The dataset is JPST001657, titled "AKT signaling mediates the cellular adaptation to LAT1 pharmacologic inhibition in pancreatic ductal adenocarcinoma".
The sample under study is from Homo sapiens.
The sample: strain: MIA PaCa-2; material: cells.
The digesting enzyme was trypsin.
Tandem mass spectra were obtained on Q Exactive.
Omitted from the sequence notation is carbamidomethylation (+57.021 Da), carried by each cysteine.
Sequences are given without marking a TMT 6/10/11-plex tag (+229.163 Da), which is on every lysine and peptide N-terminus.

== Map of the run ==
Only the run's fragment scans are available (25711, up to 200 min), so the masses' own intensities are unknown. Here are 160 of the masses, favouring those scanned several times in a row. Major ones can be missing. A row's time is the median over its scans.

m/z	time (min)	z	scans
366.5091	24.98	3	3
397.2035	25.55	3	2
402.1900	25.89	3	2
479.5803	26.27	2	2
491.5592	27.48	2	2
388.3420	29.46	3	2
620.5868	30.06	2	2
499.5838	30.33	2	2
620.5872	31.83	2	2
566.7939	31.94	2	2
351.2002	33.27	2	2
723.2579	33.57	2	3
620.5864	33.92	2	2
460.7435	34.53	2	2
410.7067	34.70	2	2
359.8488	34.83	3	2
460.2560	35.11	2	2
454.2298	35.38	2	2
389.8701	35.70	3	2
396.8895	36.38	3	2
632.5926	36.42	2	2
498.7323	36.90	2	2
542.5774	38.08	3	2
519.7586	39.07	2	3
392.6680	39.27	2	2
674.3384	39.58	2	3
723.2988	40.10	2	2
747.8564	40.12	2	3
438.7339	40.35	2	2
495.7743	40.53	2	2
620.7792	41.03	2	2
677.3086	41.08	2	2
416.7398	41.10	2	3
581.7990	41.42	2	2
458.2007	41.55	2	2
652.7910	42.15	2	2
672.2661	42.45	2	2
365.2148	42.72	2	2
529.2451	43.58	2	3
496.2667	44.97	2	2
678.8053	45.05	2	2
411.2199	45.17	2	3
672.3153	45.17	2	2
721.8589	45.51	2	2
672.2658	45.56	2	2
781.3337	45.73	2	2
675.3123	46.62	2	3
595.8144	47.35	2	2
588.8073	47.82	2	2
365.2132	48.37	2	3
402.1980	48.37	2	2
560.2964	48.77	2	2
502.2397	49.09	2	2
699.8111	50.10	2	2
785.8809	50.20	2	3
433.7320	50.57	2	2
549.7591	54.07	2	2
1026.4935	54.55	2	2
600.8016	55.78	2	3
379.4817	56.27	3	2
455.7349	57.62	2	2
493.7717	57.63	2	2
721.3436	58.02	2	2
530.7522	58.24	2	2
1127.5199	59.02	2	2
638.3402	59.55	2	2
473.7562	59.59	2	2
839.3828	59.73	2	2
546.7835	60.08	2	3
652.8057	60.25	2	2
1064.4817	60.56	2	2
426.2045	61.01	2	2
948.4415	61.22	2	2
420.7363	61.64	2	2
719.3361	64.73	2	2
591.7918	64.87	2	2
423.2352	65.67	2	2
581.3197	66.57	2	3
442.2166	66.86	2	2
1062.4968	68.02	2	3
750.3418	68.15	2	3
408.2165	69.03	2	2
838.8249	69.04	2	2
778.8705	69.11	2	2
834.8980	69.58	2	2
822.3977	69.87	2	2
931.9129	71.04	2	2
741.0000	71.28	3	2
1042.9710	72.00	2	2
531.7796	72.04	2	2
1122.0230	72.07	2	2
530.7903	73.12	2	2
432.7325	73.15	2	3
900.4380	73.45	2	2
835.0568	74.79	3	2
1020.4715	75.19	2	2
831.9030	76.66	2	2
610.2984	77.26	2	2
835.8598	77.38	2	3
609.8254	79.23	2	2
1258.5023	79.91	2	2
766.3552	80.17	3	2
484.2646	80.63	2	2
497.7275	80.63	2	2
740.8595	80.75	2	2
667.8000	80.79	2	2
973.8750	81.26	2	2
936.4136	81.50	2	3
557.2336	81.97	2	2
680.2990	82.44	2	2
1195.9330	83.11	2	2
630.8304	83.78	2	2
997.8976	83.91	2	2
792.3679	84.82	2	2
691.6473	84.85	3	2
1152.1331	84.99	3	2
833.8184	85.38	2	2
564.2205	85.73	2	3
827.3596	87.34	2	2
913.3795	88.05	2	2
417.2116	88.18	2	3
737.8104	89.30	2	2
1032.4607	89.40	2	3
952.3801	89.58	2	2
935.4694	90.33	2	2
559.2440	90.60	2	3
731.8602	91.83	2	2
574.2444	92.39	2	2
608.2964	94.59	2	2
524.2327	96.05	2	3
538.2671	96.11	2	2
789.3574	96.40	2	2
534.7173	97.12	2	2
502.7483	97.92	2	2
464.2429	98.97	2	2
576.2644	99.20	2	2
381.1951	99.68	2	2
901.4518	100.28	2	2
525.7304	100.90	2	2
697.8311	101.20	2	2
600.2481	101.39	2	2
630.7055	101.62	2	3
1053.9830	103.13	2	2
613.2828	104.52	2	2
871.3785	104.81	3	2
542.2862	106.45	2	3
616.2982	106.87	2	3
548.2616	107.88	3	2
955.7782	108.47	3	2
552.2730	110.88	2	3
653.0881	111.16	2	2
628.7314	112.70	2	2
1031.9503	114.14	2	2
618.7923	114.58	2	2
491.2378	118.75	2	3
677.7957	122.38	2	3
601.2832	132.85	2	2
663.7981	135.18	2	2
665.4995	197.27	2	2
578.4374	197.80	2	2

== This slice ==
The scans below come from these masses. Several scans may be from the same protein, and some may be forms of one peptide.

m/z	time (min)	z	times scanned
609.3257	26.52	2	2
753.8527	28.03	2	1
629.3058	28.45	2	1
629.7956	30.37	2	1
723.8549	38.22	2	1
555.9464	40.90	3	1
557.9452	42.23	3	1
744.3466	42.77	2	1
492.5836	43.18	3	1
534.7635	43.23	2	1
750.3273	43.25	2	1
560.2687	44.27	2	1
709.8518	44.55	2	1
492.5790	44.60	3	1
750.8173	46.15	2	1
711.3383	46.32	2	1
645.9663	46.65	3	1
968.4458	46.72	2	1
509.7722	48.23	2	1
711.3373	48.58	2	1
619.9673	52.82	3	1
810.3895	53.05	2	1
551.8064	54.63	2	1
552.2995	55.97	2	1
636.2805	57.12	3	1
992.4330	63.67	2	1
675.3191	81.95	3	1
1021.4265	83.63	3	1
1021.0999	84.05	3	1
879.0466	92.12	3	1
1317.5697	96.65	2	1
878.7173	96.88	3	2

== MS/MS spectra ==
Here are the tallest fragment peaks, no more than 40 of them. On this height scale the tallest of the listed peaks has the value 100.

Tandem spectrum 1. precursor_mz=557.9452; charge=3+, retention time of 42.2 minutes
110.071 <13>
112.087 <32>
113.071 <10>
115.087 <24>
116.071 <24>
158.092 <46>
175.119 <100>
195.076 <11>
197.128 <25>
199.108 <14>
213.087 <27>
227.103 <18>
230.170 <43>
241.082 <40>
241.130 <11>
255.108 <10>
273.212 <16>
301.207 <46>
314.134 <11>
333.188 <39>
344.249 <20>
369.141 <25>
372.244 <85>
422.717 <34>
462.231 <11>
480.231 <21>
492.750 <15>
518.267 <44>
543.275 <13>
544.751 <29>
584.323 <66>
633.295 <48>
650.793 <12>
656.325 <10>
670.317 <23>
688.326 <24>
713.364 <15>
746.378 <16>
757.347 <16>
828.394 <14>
Fragment matches:
  175.119 y1 +R
  333.188 y3 +SA
  462.231 y4 +E
  688.326 y6 +EP
  422.717 y7++ +R
  480.231 y8++ +D
  544.751 y9++ +E
  650.793 y11++ +PD
  301.207 b1 +A
  372.244 b2 +A
  584.323 b4 +PD
  713.364 b5 +E
  828.394 b6 +D
  492.750 b7++ +R
  670.317 b10++ +EPE
  158.092 y1-NH3
  273.212 a1
  344.249 a2
  199.108 int EP-CO
  213.087 int PD
  227.103 int EP
  314.134 int PES
  112.087 immonium R-NH3
  230.170 intact tag
Proposed sequence: AAPDEDREPESAR
Reliability: 0.99
Also possible: -
Protein: AT-rich interactive domain-containing protein 3A (ARID3A, Q99856)

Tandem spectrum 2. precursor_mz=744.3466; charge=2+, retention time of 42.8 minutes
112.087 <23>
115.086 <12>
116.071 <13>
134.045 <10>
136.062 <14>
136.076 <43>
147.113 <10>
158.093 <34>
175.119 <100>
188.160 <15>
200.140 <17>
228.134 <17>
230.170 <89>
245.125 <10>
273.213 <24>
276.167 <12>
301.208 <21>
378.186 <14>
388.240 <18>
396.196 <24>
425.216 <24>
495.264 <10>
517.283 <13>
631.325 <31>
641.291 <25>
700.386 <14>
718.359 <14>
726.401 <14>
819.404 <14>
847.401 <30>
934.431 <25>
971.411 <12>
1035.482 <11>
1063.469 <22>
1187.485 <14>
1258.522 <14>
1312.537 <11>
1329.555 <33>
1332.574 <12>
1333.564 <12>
Fragment matches:
  175.119 y1 +R
  425.216 y3 +YS
  641.291 y5 +SE
  971.411 y8 +NSE
  1187.485 y10 +SE
  301.208 b1 +A
  388.240 b2 +S
  517.283 b3 +E
  631.325 b4 +N
  718.359 b5 +S
  847.401 b6 +E
  934.431 b7 +S
  1063.469 b8 +E
  158.093 y1-NH3
  245.125 y2-NH3
  273.213 a1
  819.404 a6
  1035.482 a8
  112.087 immonium R-NH3
  136.076 immonium Y
  230.170 intact tag
Proposed sequence: ASENSESEYSR
Reliability: 0.99
Also possible: -
Protein: Putative RNA polymerase II subunit B1 CTD phosphatase RPAP2 (RPAP2, Q8IXW5)

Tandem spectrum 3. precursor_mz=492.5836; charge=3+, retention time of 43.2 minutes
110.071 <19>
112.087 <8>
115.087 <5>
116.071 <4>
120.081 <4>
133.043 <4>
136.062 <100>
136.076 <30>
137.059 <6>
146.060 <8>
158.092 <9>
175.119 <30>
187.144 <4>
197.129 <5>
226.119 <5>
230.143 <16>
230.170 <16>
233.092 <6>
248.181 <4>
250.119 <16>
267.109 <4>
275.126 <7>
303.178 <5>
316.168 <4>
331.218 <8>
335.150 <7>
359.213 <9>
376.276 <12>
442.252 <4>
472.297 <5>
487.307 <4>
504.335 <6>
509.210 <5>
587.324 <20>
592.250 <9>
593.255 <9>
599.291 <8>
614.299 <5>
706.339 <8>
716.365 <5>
Fragment matches:
  175.119 y1 +R
  331.218 y2 +R
  230.143 y3++ +Q
  316.168 y5++ +GN(deam)
  359.213 b1 +E
  472.297 b2 +L
  587.324 b3 +D
  716.365 b4 +E
  158.092 y1-NH3
  442.252 y3-NH3
  614.299 y5-NH3
  112.087 immonium R-NH3
  230.170 intact tag
Proposed sequence: ELDEEGN(deam)QRR
Reliability: 0.98
Also possible: -
Protein: Rho-associated protein kinase 1 (ROCK1, Q13464)

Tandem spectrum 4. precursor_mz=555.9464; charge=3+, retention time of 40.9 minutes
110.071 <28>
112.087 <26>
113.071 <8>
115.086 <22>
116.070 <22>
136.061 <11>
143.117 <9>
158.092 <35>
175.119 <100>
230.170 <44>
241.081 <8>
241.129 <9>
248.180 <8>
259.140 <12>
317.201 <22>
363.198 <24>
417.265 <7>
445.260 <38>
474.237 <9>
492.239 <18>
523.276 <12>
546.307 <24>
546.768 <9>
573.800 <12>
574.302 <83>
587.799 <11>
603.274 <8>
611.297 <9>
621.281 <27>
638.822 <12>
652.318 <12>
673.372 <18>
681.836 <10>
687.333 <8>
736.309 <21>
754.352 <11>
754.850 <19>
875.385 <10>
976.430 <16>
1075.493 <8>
Fragment matches:
  175.119 y1 +R
  363.198 y3 +ST
  492.239 y4 +E
  621.281 y5 +E
  736.309 y6 +D
  546.768 y9++ +VTR
  317.201 b1 +S
  445.260 b2 +Q
  574.302 b3 +E
  673.372 b4 +V
  523.276 b7++ +TRD
  587.799 b8++ +E
  652.318 b9++ +E
  158.092 y1-NH3
  259.140 y2-NH3
  603.274 y5-H2O
  875.385 y7-NH3
  976.430 y8-NH3
  1075.493 y9-NH3
  417.265 a2
  546.307 a3
  112.087 immonium R-NH3
  230.170 intact tag
Proposed sequence: SQEVTRDEESTR
Reliability: 0.99
Also possible: -
Protein: BAG family molecular chaperone regulator 1 (BAG1, Q99933)

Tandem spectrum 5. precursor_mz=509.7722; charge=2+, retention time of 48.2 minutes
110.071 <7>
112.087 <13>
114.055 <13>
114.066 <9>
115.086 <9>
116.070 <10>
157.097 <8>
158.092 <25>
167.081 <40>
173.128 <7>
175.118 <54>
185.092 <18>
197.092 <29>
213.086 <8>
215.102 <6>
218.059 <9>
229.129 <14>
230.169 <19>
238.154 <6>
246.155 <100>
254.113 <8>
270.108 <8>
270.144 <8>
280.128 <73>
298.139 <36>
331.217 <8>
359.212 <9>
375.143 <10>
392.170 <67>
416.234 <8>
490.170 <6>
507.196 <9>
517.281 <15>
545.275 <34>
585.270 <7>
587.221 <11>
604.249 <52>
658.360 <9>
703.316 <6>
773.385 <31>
Fragment matches:
  175.118 y1 +R
  246.155 y2 +A
  359.212 b1 +E
  416.234 b2 +G
  545.275 b3 +E
  658.360 b4 +L
  773.385 b5 +D
  158.092 y1-NH3
  229.129 y2-NH3
  331.217 a1
  517.281 a3
  112.087 immonium R-NH3
  230.169 intact tag
Proposed sequence: EGELDAR
Reliability: 0.99
Also possible: -
Protein: Sororin (CDCA5, Q96FF9)

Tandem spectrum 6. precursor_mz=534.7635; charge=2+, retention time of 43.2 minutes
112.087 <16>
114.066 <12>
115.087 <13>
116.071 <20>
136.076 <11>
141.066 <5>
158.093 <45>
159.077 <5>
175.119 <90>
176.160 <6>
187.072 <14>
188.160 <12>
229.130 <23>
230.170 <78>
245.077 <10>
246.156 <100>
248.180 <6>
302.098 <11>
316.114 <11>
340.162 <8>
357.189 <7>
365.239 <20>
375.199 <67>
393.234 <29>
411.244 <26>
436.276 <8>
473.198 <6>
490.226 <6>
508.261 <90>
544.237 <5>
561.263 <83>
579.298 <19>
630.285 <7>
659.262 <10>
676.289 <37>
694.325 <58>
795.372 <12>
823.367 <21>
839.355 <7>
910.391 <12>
Fragment matches:
  175.119 y1 +R
  246.156 y2 +A
  375.199 y3 +E
  490.226 y4 +D
  561.263 y5 +A
  676.289 y6 +N(deam)
  393.234 b1 +Y
  508.261 b2 +N(deam)
  579.298 b3 +A
  694.325 b4 +D
  823.367 b5 +E
  158.093 y1-NH3
  229.130 y2-NH3
  357.189 y3-H2O
  473.198 y4-NH3
  544.237 y5-NH3
  659.262 y6-NH3
  365.239 a1
  795.372 a5
  159.077 int N(deam)A-CO
  187.072 int N(deam)A
  245.077 int DE
  302.098 int N(deam)AD
  316.114 int ADE
  112.087 immonium R-NH3
  136.076 immonium Y
  230.170 intact tag
Proposed sequence: YN(deam)ADEAR
Reliability: 0.99
Also possible: -
Protein: Eukaryotic translation initiation factor 1A, Y-chromosomal (EIF1AY, O14602) (or a close relative)

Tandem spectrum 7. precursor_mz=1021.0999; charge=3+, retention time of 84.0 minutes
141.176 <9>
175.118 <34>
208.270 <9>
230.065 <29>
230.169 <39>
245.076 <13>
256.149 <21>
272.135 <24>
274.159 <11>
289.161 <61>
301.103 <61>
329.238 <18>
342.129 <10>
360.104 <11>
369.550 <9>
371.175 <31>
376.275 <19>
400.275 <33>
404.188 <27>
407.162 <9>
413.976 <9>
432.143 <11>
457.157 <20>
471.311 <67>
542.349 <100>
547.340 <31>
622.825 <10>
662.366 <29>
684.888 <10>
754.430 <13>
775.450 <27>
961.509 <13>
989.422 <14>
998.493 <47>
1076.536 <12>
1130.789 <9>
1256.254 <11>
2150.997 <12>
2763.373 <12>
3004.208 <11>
Fragment matches:
  175.118 y1 +R
  289.161 y2 +N
  404.188 y3 +D
  989.422 y8
  329.238 b1 +V
  400.275 b2 +A
  471.311 b3 +A
  542.349 b4 +A
  754.430 b6 +PD
  998.493 b8 +ED
  272.135 y2-NH3
  245.076 int DE
  342.129 int PDE
  360.104 int DED
  457.157 int PDED
  230.169 intact tag
Proposed sequence: VAAAPDEDLDGDDEDDAEDENNIDNR
Reliability: 0.90
Also possible: -
Protein: EKC/KEOPS complex subunit GON7 (GON7, Q9BXV9)

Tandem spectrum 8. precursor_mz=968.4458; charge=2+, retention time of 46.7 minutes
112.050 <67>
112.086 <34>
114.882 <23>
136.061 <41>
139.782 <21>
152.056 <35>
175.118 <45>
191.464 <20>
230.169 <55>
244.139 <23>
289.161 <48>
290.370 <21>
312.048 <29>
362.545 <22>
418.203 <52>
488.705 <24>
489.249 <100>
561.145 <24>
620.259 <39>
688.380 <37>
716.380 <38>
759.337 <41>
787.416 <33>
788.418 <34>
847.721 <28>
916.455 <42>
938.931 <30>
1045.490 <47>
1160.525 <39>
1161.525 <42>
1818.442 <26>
Fragment matches:
  175.118 y1 +R
  289.161 y2 +N
  418.203 y3 +E
  489.249 b3 +SGD
  716.380 b5 +NL
  787.416 b6 +A
  916.455 b7 +E
  1045.490 b8 +E
  1160.525 b9 +N(deam)
  759.337 y6-NH3
  688.380 a5
  244.139 int SR
  112.086 immonium R-NH3
  230.169 intact tag
  1161.525 b9 isotope
Proposed sequence: SGDNLAEEN(deam)SRDENR
Reliability: 0.90
Also possible: -
Protein: Oxysterol-binding protein-related protein 3 (OSBPL3, Q9H4L5)

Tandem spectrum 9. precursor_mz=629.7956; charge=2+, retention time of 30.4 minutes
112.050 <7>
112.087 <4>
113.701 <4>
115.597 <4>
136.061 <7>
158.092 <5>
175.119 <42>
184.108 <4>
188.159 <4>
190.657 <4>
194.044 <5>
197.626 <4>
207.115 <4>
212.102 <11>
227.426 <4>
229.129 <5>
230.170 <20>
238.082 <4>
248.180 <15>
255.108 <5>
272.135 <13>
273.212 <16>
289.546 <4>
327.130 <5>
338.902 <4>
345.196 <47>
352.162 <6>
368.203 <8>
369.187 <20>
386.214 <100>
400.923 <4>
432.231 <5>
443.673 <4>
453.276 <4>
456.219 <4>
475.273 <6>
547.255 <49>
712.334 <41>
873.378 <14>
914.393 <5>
Fragment matches:
  175.119 y1 +R
  386.214 y3 +PN
  712.334 y6 +PND
  914.393 y8 +SD
  345.196 b1 +N(deam)
  432.231 b2 +S
  547.255 b3 +D
  873.378 b6 +PND
  158.092 y1-NH3
  272.135 y2-NH3
  368.203 y3-H2O
  369.187 y3-NH3
  184.108 int PN-CO
  212.102 int PN
  327.130 int DPN
  112.087 immonium R-NH3
  230.170 intact tag
Proposed sequence: N(deam)SDPNDPNR
Reliability: 0.98
Also possible: -
Protein: SRSF protein kinase 1 (SRPK1, Q96SB4)

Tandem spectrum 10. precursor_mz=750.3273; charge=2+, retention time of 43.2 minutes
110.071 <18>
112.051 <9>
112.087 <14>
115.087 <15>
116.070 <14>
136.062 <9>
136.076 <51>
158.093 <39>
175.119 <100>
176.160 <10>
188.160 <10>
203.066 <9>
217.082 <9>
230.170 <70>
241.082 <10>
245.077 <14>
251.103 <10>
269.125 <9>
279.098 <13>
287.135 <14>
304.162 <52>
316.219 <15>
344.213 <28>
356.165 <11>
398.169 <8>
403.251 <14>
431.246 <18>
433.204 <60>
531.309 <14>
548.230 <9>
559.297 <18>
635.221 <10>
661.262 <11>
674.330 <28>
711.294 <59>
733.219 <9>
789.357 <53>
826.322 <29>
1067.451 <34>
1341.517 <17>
Fragment matches:
  175.119 y1 +R
  304.162 y2 +E
  433.204 y3 +E
  548.230 y4 +D
  711.294 y5 +Y
  826.322 y6 +D
  344.213 b1 +N
  431.246 b2 +S
  674.330 b4 +QD
  789.357 b5 +D
  1067.451 b7 +YD
  158.093 y1-NH3
  287.135 y2-NH3
  316.219 a1
  403.251 a2
  531.309 a3
  217.082 int DE-CO
  245.077 int DE
  251.103 int DY-CO
  279.098 int DY
  112.087 immonium R-NH3
  136.076 immonium Y
  230.170 intact tag
Proposed sequence: NSQDDYDEER
Reliability: 0.99
Also possible: -
Protein: Signal recognition particle subunit SRP72 (SRP72, O76094)

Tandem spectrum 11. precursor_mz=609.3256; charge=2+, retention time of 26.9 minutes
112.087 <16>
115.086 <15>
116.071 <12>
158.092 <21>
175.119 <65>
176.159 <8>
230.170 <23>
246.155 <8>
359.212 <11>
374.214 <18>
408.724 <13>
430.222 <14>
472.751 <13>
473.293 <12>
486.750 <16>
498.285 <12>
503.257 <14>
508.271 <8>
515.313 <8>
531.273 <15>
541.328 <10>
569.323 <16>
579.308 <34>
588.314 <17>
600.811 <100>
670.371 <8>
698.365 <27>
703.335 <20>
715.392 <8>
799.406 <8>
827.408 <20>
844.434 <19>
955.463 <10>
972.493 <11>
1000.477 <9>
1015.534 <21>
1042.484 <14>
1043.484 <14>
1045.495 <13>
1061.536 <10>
Fragment matches:
  175.119 y1 +R
  246.155 y2 +A
  374.214 y3 +Q
  503.257 y4 +E
  703.335 y6 +AE
  430.222 y7++ +R
  359.212 b1 +E
  515.313 b2 +R
  715.392 b4 +AE
  844.434 b5 +E
  972.493 b6 +Q
  486.750 b6++
  158.092 y1-NH3
  498.285 b2-NH3
  569.323 b3-NH3
  698.365 b4-NH3
  827.408 b5-NH3
  955.463 b6-NH3
  600.811 parent-NH3++
  112.087 immonium R-NH3
  230.170 intact tag
Proposed sequence: ERAEEQAR
Reliability: 0.99
Also possible: -
Protein: Spliceosome-associated protein CWC15 homolog (CWC15, Q9P013)

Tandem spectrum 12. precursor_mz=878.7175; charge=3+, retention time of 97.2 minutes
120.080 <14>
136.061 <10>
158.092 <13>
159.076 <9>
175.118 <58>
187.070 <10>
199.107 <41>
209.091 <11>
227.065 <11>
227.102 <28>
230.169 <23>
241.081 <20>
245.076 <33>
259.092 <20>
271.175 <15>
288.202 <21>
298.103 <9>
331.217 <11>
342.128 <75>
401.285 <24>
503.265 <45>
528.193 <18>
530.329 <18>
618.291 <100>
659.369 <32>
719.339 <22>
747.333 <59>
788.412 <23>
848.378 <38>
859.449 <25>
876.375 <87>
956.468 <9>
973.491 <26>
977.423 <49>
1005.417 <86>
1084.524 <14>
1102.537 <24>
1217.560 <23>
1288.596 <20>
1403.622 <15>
Fragment matches:
  175.118 y1 +R
  288.202 y2 +L
  401.285 y3 +L
  530.329 y4 +E
  659.369 y5 +E
  788.412 y6 +E
  859.449 y7 +A
  973.491 y8 +N
  1102.537 y9 +E
  1217.560 y10 +D
  1288.596 y11 +A
  1403.622 y12 +D
  331.217 b1 +T
  503.265 b3 +GD
  618.291 b4 +D
  747.333 b5 +E
  876.375 b6 +E
  1005.417 b7 +E
  158.092 y1-NH3
  271.175 y2-NH3
  956.468 y8-NH3
  1084.524 y9-H2O
  719.339 a5
  848.378 a6
  977.423 a7
  159.076 int DA-CO
  187.070 int DA
  199.107 int EP-CO
  209.091 int EP-H2O
  227.065 int DE-H2O
  227.102 int EP
  241.081 int EE-H2O
  245.076 int DE
  259.092 int EE
  342.128 int PED
  528.193 int PEDAD
  230.169 intact tag
Proposed sequence: TGDDEEEPEDADENAEEELLR
Reliability: 0.99
Also possible: -
Protein: Putative GTP-binding protein 6 (GTPBP6, O43824)

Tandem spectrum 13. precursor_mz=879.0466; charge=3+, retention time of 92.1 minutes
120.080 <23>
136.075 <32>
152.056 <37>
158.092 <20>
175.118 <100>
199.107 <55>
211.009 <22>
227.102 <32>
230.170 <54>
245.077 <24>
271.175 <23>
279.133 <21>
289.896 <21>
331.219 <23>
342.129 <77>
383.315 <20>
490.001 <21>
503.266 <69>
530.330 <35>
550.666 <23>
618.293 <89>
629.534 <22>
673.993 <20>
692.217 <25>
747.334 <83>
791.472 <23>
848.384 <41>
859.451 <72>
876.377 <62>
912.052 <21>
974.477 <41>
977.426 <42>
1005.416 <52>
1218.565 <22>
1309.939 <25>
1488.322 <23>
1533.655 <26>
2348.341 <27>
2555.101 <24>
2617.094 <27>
Against scan 12, this peptide measures about 0.99 Da heavier. The peaks in common include that scan's b3, b4, b5, b6, b7, y1, y4 and y7. Shifted by that mass: scan 12's y8 to 974.477.
Fragment matches:
  175.118 y1 +R
  530.330 y4 +ELL
  859.451 y7 +AEE
  974.477 y8 +N(deam)
  1533.655 y13
  331.219 b1 +T
  503.266 b3 +GD
  618.293 b4 +D
  747.334 b5 +E
  876.377 b6 +E
  1005.416 b7 +E
  158.092 y1-NH3
  271.175 y2-NH3
  848.384 a6
  977.426 a7
  199.107 int EP-CO
  227.102 int EP
  245.077 int DE
  342.129 int PED
  230.170 intact tag
Proposed sequence: TGDDEEEPEDADEN(deam)AEEELLR
Reliability: 0.99
Also possible: -
Protein: Putative GTP-binding protein 6 (GTPBP6, O43824)

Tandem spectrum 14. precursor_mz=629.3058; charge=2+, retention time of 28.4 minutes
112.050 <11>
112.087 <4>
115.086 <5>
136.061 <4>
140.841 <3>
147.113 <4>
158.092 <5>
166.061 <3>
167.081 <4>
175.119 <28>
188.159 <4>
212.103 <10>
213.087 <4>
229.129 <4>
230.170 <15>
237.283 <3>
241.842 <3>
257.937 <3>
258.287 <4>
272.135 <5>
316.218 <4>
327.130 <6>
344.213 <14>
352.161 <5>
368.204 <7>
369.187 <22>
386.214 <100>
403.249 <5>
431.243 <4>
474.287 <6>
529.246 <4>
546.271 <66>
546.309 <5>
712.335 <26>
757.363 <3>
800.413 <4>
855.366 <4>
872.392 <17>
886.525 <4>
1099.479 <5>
Relative to scan 9, this peptide measures about 0.98 Da lighter. Shared peaks include that scan's y1, y3 and y6. Moved by the same mass: scan 9's b1 to 344.213, b2 to 431.243, b3 to 546.271, b6 to 872.392.
Fragment matches:
  175.119 y1 +R
  386.214 y3 +PN
  712.335 y6 +PND
  344.213 b1 +N
  431.243 b2 +S
  546.271 b3 +D
  757.363 b5 +PN
  872.392 b6 +D
  158.092 y1-NH3
  272.135 y2-NH3
  368.204 y3-H2O
  369.187 y3-NH3
  529.246 b3-NH3
  855.366 b6-NH3
  316.218 a1
  403.249 a2
  212.103 int PN
  213.087 int DP
  327.130 int DPN
  112.087 immonium R-NH3
  230.170 intact tag
Proposed sequence: NSDPNDPNR
Reliability: 0.99
Also possible: -
Protein: SRSF protein kinase 1 (SRPK1, Q96SB4)

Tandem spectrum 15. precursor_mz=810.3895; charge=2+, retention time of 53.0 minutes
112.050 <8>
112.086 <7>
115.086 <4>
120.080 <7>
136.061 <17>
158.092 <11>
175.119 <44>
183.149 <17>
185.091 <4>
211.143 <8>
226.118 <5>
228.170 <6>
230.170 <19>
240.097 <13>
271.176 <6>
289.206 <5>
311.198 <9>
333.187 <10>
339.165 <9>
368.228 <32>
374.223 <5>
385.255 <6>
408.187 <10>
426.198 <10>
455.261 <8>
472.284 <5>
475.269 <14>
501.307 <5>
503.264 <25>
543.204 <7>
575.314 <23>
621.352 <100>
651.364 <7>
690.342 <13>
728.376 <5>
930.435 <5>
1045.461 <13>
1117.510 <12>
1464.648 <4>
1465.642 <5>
Fragment matches:
  175.119 y1 +R
  333.187 y3 +AS
  575.314 y5 +IE
  690.342 y6 +D
  1117.510 y10
  374.223 b2 +SG
  503.264 b3 +E
  728.376 b5 +PQ
  930.435 b7 +SD
  1045.461 b8 +D
  158.092 y1-NH3
  289.206 a1
  475.269 a3
  543.204 int PQSDD
  112.086 immonium R-NH3
  230.170 intact tag
Proposed sequence: SGEPQSDDIEASR
Reliability: 0.99
Also possible: -
Protein: Ubiquitin-protein ligase E3A (UBE3A, Q05086)

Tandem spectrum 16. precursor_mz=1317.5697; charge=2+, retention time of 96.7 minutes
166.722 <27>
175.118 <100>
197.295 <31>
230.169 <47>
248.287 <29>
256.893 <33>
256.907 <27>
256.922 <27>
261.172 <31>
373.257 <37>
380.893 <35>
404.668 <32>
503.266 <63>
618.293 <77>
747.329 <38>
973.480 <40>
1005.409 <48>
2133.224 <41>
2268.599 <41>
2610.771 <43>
Same neutral mass as scan 12, at another charge. Shared peaks include scan 12's b3, b4, b5, b7, y1 and y8.
Fragment matches:
  175.118 y1 +R
  973.480 y8
  503.266 b3 +TGD
  618.293 b4 +D
  747.329 b5 +E
  1005.409 b7 +EE
  230.169 intact tag
Proposed sequence: TGDDEEEPEDADENAEEELLR
Reliability: 0.90
Also possible: -
Protein: Putative GTP-binding protein 6 (GTPBP6, O43824)

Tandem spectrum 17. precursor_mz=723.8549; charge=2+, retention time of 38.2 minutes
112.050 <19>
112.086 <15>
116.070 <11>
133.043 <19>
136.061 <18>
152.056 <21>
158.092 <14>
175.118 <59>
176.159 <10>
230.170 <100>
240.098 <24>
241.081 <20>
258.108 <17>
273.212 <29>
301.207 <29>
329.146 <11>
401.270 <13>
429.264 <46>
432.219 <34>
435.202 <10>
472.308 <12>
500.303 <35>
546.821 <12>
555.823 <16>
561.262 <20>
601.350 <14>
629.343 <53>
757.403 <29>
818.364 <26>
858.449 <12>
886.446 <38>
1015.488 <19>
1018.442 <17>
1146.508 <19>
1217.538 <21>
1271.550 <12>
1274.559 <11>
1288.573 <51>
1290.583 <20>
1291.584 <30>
Fragment matches:
  175.118 y1 +R
  432.219 y3 +QE
  561.262 y4 +E
  818.364 y6 +QE
  1018.442 y8 +AE
  1146.508 y9 +Q
  301.207 b1 +A
  429.264 b2 +Q
  500.303 b3 +A
  629.343 b4 +E
  757.403 b5 +Q
  886.446 b6 +E
  1015.488 b7 +E
  158.092 y1-NH3
  273.212 a1
  401.270 a2
  472.308 a3
  601.350 a4
  858.449 a6
  240.098 int EQ-H2O
  258.108 int EQ
  329.146 int QAE
  112.086 immonium R-NH3
  230.170 intact tag
Proposed sequence: AQAEQEEQER
Reliability: 0.99
Also possible: -
Protein: MAP7 domain-containing protein 1 (MAP7D1, Q3KQU3)

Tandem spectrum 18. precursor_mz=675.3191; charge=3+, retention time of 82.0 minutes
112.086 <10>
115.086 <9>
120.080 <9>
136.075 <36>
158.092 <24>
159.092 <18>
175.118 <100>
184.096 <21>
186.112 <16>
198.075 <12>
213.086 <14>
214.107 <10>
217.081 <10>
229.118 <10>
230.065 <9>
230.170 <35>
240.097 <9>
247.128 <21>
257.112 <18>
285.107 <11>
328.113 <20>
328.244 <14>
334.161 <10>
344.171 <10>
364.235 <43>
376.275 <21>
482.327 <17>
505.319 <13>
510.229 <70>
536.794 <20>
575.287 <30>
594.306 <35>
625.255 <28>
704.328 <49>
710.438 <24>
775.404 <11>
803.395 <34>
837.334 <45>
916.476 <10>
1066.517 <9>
Fragment matches:
  175.118 y1 +R
  510.229 y4 +YGD
  625.255 y5 +D
  837.334 y7 +PD
  364.235 b4++
  536.794 b7++ +ETD
  594.306 b8++ +D
  158.092 y1-NH3
  482.327 b2-NH3
  710.438 b4-NH3
  213.086 int DP
  217.081 int TD
  229.118 int LD
  328.113 int DDP
  112.086 immonium R-NH3
  136.075 immonium Y
  230.170 intact tag
Proposed sequence: IRLDETDDPDDYGDR
Reliability: 0.90
Also possible: -
Protein: Calpain-1 catalytic subunit (CAPN1, P07384)

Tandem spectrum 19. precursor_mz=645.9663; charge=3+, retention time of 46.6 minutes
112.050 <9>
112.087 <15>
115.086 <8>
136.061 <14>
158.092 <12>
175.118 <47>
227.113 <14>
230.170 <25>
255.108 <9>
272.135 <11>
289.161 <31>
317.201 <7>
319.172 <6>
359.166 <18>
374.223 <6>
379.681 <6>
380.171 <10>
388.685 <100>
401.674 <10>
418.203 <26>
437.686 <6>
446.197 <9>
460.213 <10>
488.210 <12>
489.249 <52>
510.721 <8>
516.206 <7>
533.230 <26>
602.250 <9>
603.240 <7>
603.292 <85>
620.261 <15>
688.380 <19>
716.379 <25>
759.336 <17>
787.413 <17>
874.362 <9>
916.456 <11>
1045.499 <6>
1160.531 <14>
The same neutral mass as scan 8, in a different charge state and at about the same time. Recurring here: that scan's b5, b6, b7, b8, b9, y1, y2 and y3.
Fragment matches:
  175.118 y1 +R
  289.161 y2 +N
  418.203 y3 +E
  533.230 y4 +D
  388.685 y6++ +SR
  446.197 y7++ +N(deam)
  510.721 y8++ +E
  317.201 b1 +S
  374.223 b2 +G
  489.249 b3 +D
  603.292 b4 +N
  716.379 b5 +L
  787.413 b6 +A
  916.456 b7 +E
  1045.499 b8 +E
  1160.531 b9 +N(deam)
  158.092 y1-NH3
  272.135 y2-NH3
  516.206 y4-NH3
  759.336 y6-NH3
  379.681 y6-H2O++
  380.171 y6-NH3++
  874.362 y7-NH3
  437.686 y7-NH3++
  602.250 y10-NH3++
  688.380 a5
  359.166 int N(deam)SR
  488.210 int EN(deam)SR
  112.087 immonium R-NH3
  230.170 intact tag
Proposed sequence: SGDNLAEEN(deam)SRDENR
Reliability: 0.99
Also possible: -
Protein: Oxysterol-binding protein-related protein 3 (OSBPL3, Q9H4L5)

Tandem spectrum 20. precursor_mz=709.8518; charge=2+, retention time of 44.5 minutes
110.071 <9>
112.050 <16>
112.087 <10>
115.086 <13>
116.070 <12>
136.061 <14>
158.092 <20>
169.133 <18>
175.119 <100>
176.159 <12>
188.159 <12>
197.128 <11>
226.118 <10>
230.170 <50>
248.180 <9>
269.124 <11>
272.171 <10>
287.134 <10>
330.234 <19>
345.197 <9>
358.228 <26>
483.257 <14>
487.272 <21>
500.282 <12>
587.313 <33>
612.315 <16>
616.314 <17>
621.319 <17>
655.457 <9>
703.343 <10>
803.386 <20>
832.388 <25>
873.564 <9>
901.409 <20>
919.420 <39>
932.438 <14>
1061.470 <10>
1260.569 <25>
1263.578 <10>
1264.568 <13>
Fragment matches:
  175.119 y1 +R
  500.282 y4 +PVE
  587.313 y5 +S
  803.386 y7 +SE
  932.438 y8 +E
  1061.470 y9 +E
  358.228 b1 +Q
  487.272 b2 +E
  616.314 b3 +E
  703.343 b4 +S
  832.388 b5 +E
  919.420 b6 +S
  158.092 y1-NH3
  287.134 y2-NH3
  483.257 y4-NH3
  901.409 b6-H2O
  330.234 a1
  169.133 int PV-CO
  197.128 int PV
  112.087 immonium R-NH3
  230.170 intact tag
Proposed sequence: QEESESPVER
Reliability: 0.99
Also possible: -
Protein: SRSF protein kinase 1 (SRPK1, Q96SB4)

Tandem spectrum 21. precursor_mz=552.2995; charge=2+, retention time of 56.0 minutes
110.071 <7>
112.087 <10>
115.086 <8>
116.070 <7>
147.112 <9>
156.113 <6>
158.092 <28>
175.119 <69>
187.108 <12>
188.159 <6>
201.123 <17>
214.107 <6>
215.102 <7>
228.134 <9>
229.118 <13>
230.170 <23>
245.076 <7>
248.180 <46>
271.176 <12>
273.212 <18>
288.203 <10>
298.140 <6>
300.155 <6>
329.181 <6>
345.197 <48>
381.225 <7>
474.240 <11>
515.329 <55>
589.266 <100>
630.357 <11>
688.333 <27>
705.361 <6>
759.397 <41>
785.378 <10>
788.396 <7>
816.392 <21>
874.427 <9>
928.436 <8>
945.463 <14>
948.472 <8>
Fragment matches:
  175.119 y1 +R
  288.203 y2 +L
  515.329 y4 +VQ
  630.357 y5 +D
  759.397 y6 +E
  345.197 b1 +N(deam)
  474.240 b2 +E
  589.266 b3 +D
  688.333 b4 +V
  816.392 b5 +Q
  158.092 y1-NH3
  271.176 y2-NH3
  788.396 a5
  187.108 int DV-CO
  215.102 int DV
  228.134 int VQ
  245.076 int ED
  112.087 immonium R-NH3
  230.170 intact tag
Proposed sequence: N(deam)EDVQLR
Reliability: 0.99
Also possible: -
Protein: Serine/threonine-protein phosphatase 2A 65 kDa regulatory subunit A beta isoform (PPP2R1B, P30154) (or a close relative)

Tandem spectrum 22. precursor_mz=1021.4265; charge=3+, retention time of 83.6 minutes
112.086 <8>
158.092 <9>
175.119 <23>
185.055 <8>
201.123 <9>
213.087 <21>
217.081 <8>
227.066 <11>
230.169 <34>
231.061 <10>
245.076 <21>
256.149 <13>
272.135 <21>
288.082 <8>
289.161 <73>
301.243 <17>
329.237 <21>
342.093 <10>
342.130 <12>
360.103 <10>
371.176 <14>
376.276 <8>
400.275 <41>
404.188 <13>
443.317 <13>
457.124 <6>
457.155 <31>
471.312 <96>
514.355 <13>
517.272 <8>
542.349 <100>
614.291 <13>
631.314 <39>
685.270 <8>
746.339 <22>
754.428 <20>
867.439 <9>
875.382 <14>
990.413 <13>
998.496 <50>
Compared with scan 7, this peptide measures about 0.98 Da heavier. Recurring here: scan 7's b2, b3, b4, b6, b8, y1, y2 and y3. Moved by the same mass: that scan's y8 to 990.413.
Fragment matches:
  175.119 y1 +R
  289.161 y2 +N
  404.188 y3 +D
  517.272 y4 +I
  631.314 y5 +N
  746.339 y6 +N(deam)
  875.382 y7 +E
  990.413 y8 +D
  329.237 b1 +V
  400.275 b2 +A
  471.312 b3 +A
  542.349 b4 +A
  754.428 b6 +PD
  998.496 b8 +ED
  158.092 y1-NH3
  272.135 y2-NH3
  614.291 y5-NH3
  301.243 a1
  443.317 a3
  514.355 a4
  213.087 int PD
  217.081 int DE-CO
  227.066 int DE-H2O
  231.061 int DD
  245.076 int DE
  288.082 int DGD
  342.093 int DED-H2O
  342.130 int PDE
  360.103 int DED
  457.155 int PDED
  685.270 int PDEDLD
  112.086 immonium R-NH3
  230.169 intact tag
Proposed sequence: VAAAPDEDLDGDDEDDAEDEN(deam)NIDNR
Reliability: 0.98
Also possible: -
Protein: EKC/KEOPS complex subunit GON7 (GON7, Q9BXV9)

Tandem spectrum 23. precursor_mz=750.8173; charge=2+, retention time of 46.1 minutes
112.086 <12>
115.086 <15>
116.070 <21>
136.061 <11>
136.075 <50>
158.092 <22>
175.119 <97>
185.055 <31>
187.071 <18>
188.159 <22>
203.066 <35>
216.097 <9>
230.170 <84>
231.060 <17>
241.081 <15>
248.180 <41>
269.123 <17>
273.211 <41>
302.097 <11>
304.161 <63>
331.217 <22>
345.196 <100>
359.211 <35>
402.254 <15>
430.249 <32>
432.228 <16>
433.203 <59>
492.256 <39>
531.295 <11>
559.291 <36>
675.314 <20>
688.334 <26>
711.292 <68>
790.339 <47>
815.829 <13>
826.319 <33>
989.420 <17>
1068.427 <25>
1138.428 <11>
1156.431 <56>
Relative to scan 10, this peptide measures about 0.98 Da heavier. The peaks in common include that scan's y1, y2, y3, y5 and y6. Shifted by that mass: scan 10's b1 to 345.196, b2 to 432.228, b4 to 675.314, b5 to 790.339, b7 to 1068.427.
Fragment matches:
  175.119 y1 +R
  304.161 y2 +E
  433.203 y3 +E
  711.292 y5 +YD
  826.319 y6 +D
  1156.431 y9 +SQD
  345.196 b1 +N(deam)
  432.228 b2 +S
  675.314 b4 +QD
  790.339 b5 +D
  1068.427 b7 +YD
  158.092 y1-NH3
  1138.428 y9-H2O
  203.066 int DD-CO
  216.097 int SQ
  231.060 int DD
  112.086 immonium R-NH3
  136.075 immonium Y
  230.170 intact tag
Proposed sequence: N(deam)SQDDYDEER
Reliability: 0.99
Also possible: -
Protein: Signal recognition particle subunit SRP72 (SRP72, O76094)

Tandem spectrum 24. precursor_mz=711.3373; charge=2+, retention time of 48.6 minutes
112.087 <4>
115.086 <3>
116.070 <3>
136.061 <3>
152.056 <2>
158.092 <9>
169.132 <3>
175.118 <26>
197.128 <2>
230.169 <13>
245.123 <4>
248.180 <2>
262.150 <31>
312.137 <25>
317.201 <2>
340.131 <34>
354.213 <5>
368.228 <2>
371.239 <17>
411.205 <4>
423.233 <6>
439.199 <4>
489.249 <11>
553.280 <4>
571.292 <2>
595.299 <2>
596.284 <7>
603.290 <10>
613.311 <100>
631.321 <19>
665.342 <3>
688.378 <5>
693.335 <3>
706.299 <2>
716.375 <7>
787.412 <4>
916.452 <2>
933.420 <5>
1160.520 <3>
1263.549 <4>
Relative to scan 8, the neutral mass is about 514.22 Da lighter. Shared peaks include that scan's b3, b5, b6, b7, b9 and y1.
Fragment matches:
  175.118 y1 +R
  262.150 y2 +S
  706.299 y6
  933.420 y8 +NL
  317.201 b1 +S
  489.249 b3 +GD
  603.290 b4 +N
  716.375 b5 +L
  787.412 b6 +A
  916.452 b7 +E
  1160.520 b9 +EN(deam)
  158.092 y1-NH3
  245.123 y2-NH3
  688.378 a5
  112.087 immonium R-NH3
  230.169 intact tag
Proposed sequence: SGDNLAEEN(deam)SR
Reliability: 0.99
Also possible: -
Protein: Oxysterol-binding protein-related protein 3 (OSBPL3, Q9H4L5)

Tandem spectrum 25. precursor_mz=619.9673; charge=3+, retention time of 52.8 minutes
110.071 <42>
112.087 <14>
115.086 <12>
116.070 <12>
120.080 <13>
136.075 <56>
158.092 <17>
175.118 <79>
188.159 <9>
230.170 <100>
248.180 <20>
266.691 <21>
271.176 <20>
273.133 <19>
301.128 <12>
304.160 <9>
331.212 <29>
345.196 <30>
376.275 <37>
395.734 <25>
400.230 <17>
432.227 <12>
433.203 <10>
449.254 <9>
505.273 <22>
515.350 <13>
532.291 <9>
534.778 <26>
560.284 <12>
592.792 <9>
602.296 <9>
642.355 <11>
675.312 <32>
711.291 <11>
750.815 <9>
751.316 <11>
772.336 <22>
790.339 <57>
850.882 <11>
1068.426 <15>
Compared with scan 23, this peptide measures about 357.26 Da heavier. Shared peaks include that scan's b1, b2, b4, b5 and b7.
Fragment matches:
  376.275 y1 +K
  266.691 y2++ +R
  331.212 y3++ +E
  395.734 y4++ +E
  534.778 y6++ +YD
  345.196 b1 +N(deam)
  432.227 b2 +S
  560.284 b3 +Q
  675.312 b4 +D
  790.339 b5 +D
  1068.426 b7 +YD
  515.350 y2-NH3
  772.336 b5-H2O
  532.291 a3
  112.087 immonium R-NH3
  136.075 immonium Y
  230.170 intact tag
Proposed sequence: N(deam)SQDDYDEERK
Reliability: 0.99
Also possible: -
Protein: Signal recognition particle subunit SRP72 (SRP72, O76094)

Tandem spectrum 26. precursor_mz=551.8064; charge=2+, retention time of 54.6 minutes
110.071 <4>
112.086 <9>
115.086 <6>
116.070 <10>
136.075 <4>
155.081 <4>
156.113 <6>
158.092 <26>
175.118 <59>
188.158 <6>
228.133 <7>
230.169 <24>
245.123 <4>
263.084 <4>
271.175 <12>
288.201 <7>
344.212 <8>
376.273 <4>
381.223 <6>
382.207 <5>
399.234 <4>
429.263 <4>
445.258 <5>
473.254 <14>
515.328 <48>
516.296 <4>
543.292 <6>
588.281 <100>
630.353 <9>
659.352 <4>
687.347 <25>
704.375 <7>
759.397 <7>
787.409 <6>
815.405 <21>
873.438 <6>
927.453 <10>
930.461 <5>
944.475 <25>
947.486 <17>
Relative to scan 21, the neutral mass is about 0.99 Da lighter. Recurring here: that scan's y1, y2, y4, y5 and y6. Moved by the same mass: that scan's b1 to 344.212, b2 to 473.254, b3 to 588.281, b4 to 687.347, b5 to 815.405.
Fragment matches:
  175.118 y1 +R
  288.201 y2 +L
  515.328 y4 +VQ
  630.353 y5 +D
  759.397 y6 +E
  344.212 b1 +N
  473.254 b2 +E
  588.281 b3 +D
  687.347 b4 +V
  815.405 b5 +Q
  158.092 y1-NH3
  271.175 y2-NH3
  399.234 y3-NH3
  445.258 a2
  659.352 a4
  787.409 a5
  543.292 parent-NH3++
  228.133 int VQ
  112.086 immonium R-NH3
  230.169 intact tag
Proposed sequence: NEDVQLR
Reliability: 0.99
Also possible: -
Protein: Serine/threonine-protein phosphatase 2A 65 kDa regulatory subunit A beta isoform (PPP2R1B, P30154) (or a close relative)

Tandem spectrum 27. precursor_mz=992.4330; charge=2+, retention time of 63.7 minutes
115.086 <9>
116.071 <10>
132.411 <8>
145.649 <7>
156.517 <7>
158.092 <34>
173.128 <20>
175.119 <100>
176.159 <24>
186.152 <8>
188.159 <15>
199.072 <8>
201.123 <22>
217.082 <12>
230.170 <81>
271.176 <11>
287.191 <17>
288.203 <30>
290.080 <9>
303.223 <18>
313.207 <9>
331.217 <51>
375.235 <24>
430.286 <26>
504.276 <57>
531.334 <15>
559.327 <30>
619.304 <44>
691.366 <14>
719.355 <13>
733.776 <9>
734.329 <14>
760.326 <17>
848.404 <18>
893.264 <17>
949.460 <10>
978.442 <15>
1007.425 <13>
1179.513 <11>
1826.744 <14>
Fragment matches:
  175.119 y1 +R
  288.203 y2 +L
  375.235 y3 +S
  504.276 y4 +E
  619.304 y5 +D
  734.329 y6 +D
  1007.425 y9 +GSE
  331.217 b1 +T
  430.286 b2 +V
  559.327 b3 +E
  719.355 b4 +C
  848.404 b5 +E
  158.092 y1-NH3
  271.176 y2-NH3
  303.223 a1
  531.334 a3
  691.366 a4
  173.128 int SL-CO
  199.072 int SE-H2O
  201.123 int SL
  217.082 int SE
  290.080 int EC
  230.170 intact tag
Proposed sequence: TVECEEGSEDDESLR
Reliability: 0.99
Also possible: -
Protein: Cleavage and polyadenylation specificity factor subunit 3 (CPSF3, Q9UKF6)

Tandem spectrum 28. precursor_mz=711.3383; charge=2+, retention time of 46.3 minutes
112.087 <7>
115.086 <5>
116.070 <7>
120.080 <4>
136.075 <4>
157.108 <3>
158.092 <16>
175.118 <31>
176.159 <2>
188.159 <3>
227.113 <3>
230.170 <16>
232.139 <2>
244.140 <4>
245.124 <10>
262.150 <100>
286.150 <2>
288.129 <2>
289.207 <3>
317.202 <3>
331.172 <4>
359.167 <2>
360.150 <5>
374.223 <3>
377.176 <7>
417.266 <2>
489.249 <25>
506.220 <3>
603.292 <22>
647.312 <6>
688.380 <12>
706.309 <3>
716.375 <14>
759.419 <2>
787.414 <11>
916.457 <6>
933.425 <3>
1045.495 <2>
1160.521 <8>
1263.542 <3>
Same precursor as scan 24, but 2 min earlier. Recurring here: that scan's b4, b5, b6, b7, b9, y1, y2 and y8.
Fragment matches:
  175.118 y1 +R
  262.150 y2 +S
  377.176 y3 +N(deam)
  506.220 y4 +E
  933.425 y8
  317.202 b1 +S
  374.223 b2 +G
  489.249 b3 +D
  603.292 b4 +N
  716.375 b5 +L
  787.414 b6 +A
  916.457 b7 +E
  1045.495 b8 +E
  1160.521 b9 +N(deam)
  157.108 y1-H2O
  158.092 y1-NH3
  244.140 y2-H2O
  245.124 y2-NH3
  359.167 y3-H2O
  360.150 y3-NH3
  289.207 a1
  688.380 a5
  759.419 a6
  112.087 immonium R-NH3
  230.170 intact tag
Proposed sequence: SGDNLAEEN(deam)SR
Reliability: 0.99
Also possible: -
Protein: Oxysterol-binding protein-related protein 3 (OSBPL3, Q9H4L5)

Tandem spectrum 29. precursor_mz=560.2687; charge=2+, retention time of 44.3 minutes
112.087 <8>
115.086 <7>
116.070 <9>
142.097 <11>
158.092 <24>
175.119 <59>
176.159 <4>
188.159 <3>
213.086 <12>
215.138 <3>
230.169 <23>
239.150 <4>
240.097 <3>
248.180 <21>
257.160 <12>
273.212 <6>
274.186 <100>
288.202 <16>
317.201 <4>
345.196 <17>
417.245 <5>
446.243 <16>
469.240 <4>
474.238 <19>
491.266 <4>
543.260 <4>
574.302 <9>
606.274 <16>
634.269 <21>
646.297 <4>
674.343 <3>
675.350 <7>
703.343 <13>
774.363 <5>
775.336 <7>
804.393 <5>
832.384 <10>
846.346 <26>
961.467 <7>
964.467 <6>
Fragment matches:
  175.119 y1 +R
  274.186 y2 +V
  646.297 y5 +CPD
  775.336 y6 +E
  345.196 b1 +D
  474.238 b2 +E
  634.269 b3 +C
  846.346 b5 +PD
  158.092 y1-NH3
  257.160 y2-NH3
  469.240 y4-NH3
  317.201 a1
  446.243 a2
  606.274 a3
  213.086 int PD
  112.087 immonium R-NH3
  230.169 intact tag
Proposed sequence: DECPDVR
Reliability: 0.98
Also possible: -
Protein: Serine/threonine-protein phosphatase 2A 65 kDa regulatory subunit A beta isoform (PPP2R1B, P30154)
Probably mixed in: SEQEELR (2+, m/z 560.30): y2 288.202, y3 417.245, b3 574.302, y5 674.343, b4 703.343, b5 832.384

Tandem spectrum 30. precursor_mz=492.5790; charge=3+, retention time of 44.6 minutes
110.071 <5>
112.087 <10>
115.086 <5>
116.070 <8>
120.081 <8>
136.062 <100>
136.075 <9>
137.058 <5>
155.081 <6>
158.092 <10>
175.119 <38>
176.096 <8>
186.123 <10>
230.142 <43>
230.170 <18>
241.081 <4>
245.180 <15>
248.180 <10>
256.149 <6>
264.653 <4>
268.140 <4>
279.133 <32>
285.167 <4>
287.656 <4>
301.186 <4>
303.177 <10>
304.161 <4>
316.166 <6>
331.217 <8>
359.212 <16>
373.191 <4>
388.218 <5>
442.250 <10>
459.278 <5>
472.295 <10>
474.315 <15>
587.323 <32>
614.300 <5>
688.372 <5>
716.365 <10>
Same precursor as scan 3. Shared peaks include that scan's b1, b2, b3, b4, y1, y2, y3++ and y5++.
Fragment matches:
  175.119 y1 +R
  331.217 y2 +R
  459.278 y3 +Q
  230.142 y3++
  287.656 y4++ +N(deam)
  316.166 y5++ +G
  359.212 b1 +E
  472.295 b2 +L
  587.323 b3 +D
  716.365 b4 +E
  158.092 y1-NH3
  442.250 y3-NH3
  614.300 y5-NH3
  688.372 a4
  112.087 immonium R-NH3
  230.170 intact tag
Proposed sequence: ELDEEGN(deam)QRR
Reliability: 0.99
Also possible: -
Protein: Rho-associated protein kinase 1 (ROCK1, Q13464)

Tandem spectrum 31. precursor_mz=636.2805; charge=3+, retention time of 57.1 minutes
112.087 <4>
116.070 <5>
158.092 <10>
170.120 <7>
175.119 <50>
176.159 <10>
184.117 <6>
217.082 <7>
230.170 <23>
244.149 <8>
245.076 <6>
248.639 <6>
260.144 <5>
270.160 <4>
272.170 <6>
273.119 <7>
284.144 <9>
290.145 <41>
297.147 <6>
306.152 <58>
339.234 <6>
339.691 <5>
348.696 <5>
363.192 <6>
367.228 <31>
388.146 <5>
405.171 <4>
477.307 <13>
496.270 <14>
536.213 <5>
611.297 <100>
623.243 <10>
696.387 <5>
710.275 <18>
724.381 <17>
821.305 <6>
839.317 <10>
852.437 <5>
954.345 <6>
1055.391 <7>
Fragment matches:
  175.119 y1 +R
  290.145 y2 +D
  405.171 y3 +D
  536.213 y4 +M
  623.243 y5 +S
  710.275 y6 +S
  839.317 y7 +E
  954.345 y8 +D
  1055.391 y9 +T
  367.228 b1 +H
  184.117 b1++
  496.270 b2 +E
  248.639 b2++
  611.297 b3 +D
  306.152 b3++
  724.381 b4 +L
  852.437 b5 +Q
  158.092 y1-NH3
  273.119 y2-NH3
  388.146 y3-NH3
  821.305 y7-H2O
  297.147 b3-H2O++
  339.234 a1
  696.387 a4
  217.082 int TD
  245.076 int ED
  112.087 immonium R-NH3
  230.170 intact tag
Proposed sequence: HEDLQTDESSMDDR
Reliability: 0.99
Also possible: -
Protein: Ran-binding protein 10 (RANBP10, Q6VN20)

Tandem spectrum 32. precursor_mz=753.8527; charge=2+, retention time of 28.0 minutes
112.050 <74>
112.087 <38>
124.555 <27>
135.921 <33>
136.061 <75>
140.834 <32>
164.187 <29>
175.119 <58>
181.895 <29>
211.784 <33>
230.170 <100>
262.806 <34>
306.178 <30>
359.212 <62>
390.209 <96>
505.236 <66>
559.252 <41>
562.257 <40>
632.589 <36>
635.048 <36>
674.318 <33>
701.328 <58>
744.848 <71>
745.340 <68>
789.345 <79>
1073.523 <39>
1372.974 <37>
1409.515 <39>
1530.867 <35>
Fragment matches:
  175.119 y1 +R
  390.209 y3 +QS
  505.236 y4 +D
  359.212 b1 +E
  674.318 b4 +GEE
  789.345 b5 +D
  559.252 b8++ +GRD
  701.328 y6-NH3
  744.848 parent-H2O++
  745.340 parent-NH3++
  112.087 immonium R-NH3
  230.170 intact tag
Proposed sequence: EGEEDGRDQSR
Reliability: 0.99
Also possible: -
Protein: Metastasis-associated protein MTA1 (MTA1, Q13330)

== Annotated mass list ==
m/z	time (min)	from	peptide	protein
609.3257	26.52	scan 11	ERAEEQAR	CWC15
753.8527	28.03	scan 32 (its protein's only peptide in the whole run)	EGEEDGRDQSR	MTA1 (rests on one peptide)
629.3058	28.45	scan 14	NSDPNDPNR	SRPK1
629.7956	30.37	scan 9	N(deam)SDPNDPNR	SRPK1
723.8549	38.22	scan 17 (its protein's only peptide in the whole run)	AQAEQEEQER	MAP7D1 (rests on one peptide)
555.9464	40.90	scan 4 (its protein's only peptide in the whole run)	SQEVTRDEESTR	BAG1 (rests on one peptide)
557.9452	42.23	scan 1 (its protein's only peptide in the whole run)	AAPDEDREPESAR	ARID3A (rests on one peptide)
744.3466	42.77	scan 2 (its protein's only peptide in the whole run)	ASENSESEYSR	RPAP2 (rests on one peptide)
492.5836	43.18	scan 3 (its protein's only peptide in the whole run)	ELDEEGN(deam)QRR	ROCK1 (rests on one peptide)
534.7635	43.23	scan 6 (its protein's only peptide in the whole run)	YN(deam)ADEAR	EIF1AY (or a close relative) (rests on one peptide)
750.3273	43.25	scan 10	NSQDDYDEER	SRP72
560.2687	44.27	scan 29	DECPDVR	PPP2R1B
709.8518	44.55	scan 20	QEESESPVER	SRPK1
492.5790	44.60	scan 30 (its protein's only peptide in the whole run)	ELDEEGN(deam)QRR	ROCK1 (rests on one peptide)
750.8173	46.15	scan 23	N(deam)SQDDYDEER	SRP72
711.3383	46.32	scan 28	SGDNLAEEN(deam)SR	OSBPL3
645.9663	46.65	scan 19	SGDNLAEEN(deam)SRDENR	OSBPL3
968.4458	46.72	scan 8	SGDNLAEEN(deam)SRDENR	OSBPL3
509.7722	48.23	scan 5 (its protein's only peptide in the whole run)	EGELDAR	CDCA5 (rests on one peptide)
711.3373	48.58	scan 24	SGDNLAEEN(deam)SR	OSBPL3
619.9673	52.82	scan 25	N(deam)SQDDYDEERK	SRP72
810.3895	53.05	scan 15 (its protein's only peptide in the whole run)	SGEPQSDDIEASR	UBE3A (rests on one peptide)
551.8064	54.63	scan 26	NEDVQLR	PPP2R1B (or a close relative)
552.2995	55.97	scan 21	N(deam)EDVQLR	PPP2R1B (or a close relative)
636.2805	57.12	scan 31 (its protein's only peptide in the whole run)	HEDLQTDESSMDDR	RANBP10 (rests on one peptide)
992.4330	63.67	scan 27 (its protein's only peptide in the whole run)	TVECEEGSEDDESLR	CPSF3 (rests on one peptide)
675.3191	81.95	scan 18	IRLDETDDPDDYGDR	CAPN1
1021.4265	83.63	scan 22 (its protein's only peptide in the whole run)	VAAAPDEDLDGDDEDDAEDEN(deam)NIDNR	GON7 (rests on one peptide)
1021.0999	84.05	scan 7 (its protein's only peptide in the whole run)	VAAAPDEDLDGDDEDDAEDENNIDNR	GON7 (rests on one peptide)
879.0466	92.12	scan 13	TGDDEEEPEDADEN(deam)AEEELLR	GTPBP6
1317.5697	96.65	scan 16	TGDDEEEPEDADENAEEELLR	GTPBP6
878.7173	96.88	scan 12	TGDDEEEPEDADENAEEELLR	GTPBP6

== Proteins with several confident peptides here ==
- Scans 8, 19, 24 and 28: 2 peptides of Oxysterol-binding protein-related protein 3 (OSBPL3, Q9H4L5). These scans cover residues 416-430 of its 887 residues.
- Scans 9, 14 and 20: 2 peptides of SRSF protein kinase 1 (SRPK1, Q96SB4). These scans cover residues 133-141 and 306-315 of its 655 residues.
- Scans 10, 23 and 25: 2 peptides of Signal recognition particle subunit SRP72 (SRP72, O76094). These scans cover residues 138-148 of its 671 residues.
- Scans 21, 26 and 29: 2 peptides of Serine/threonine-protein phosphatase 2A 65 kDa regulatory subunit A beta isoform (PPP2R1B, P30154). These scans cover residues 34-40 and 387-393 of its 601 residues. 1 of the peptides could also come from a close relative.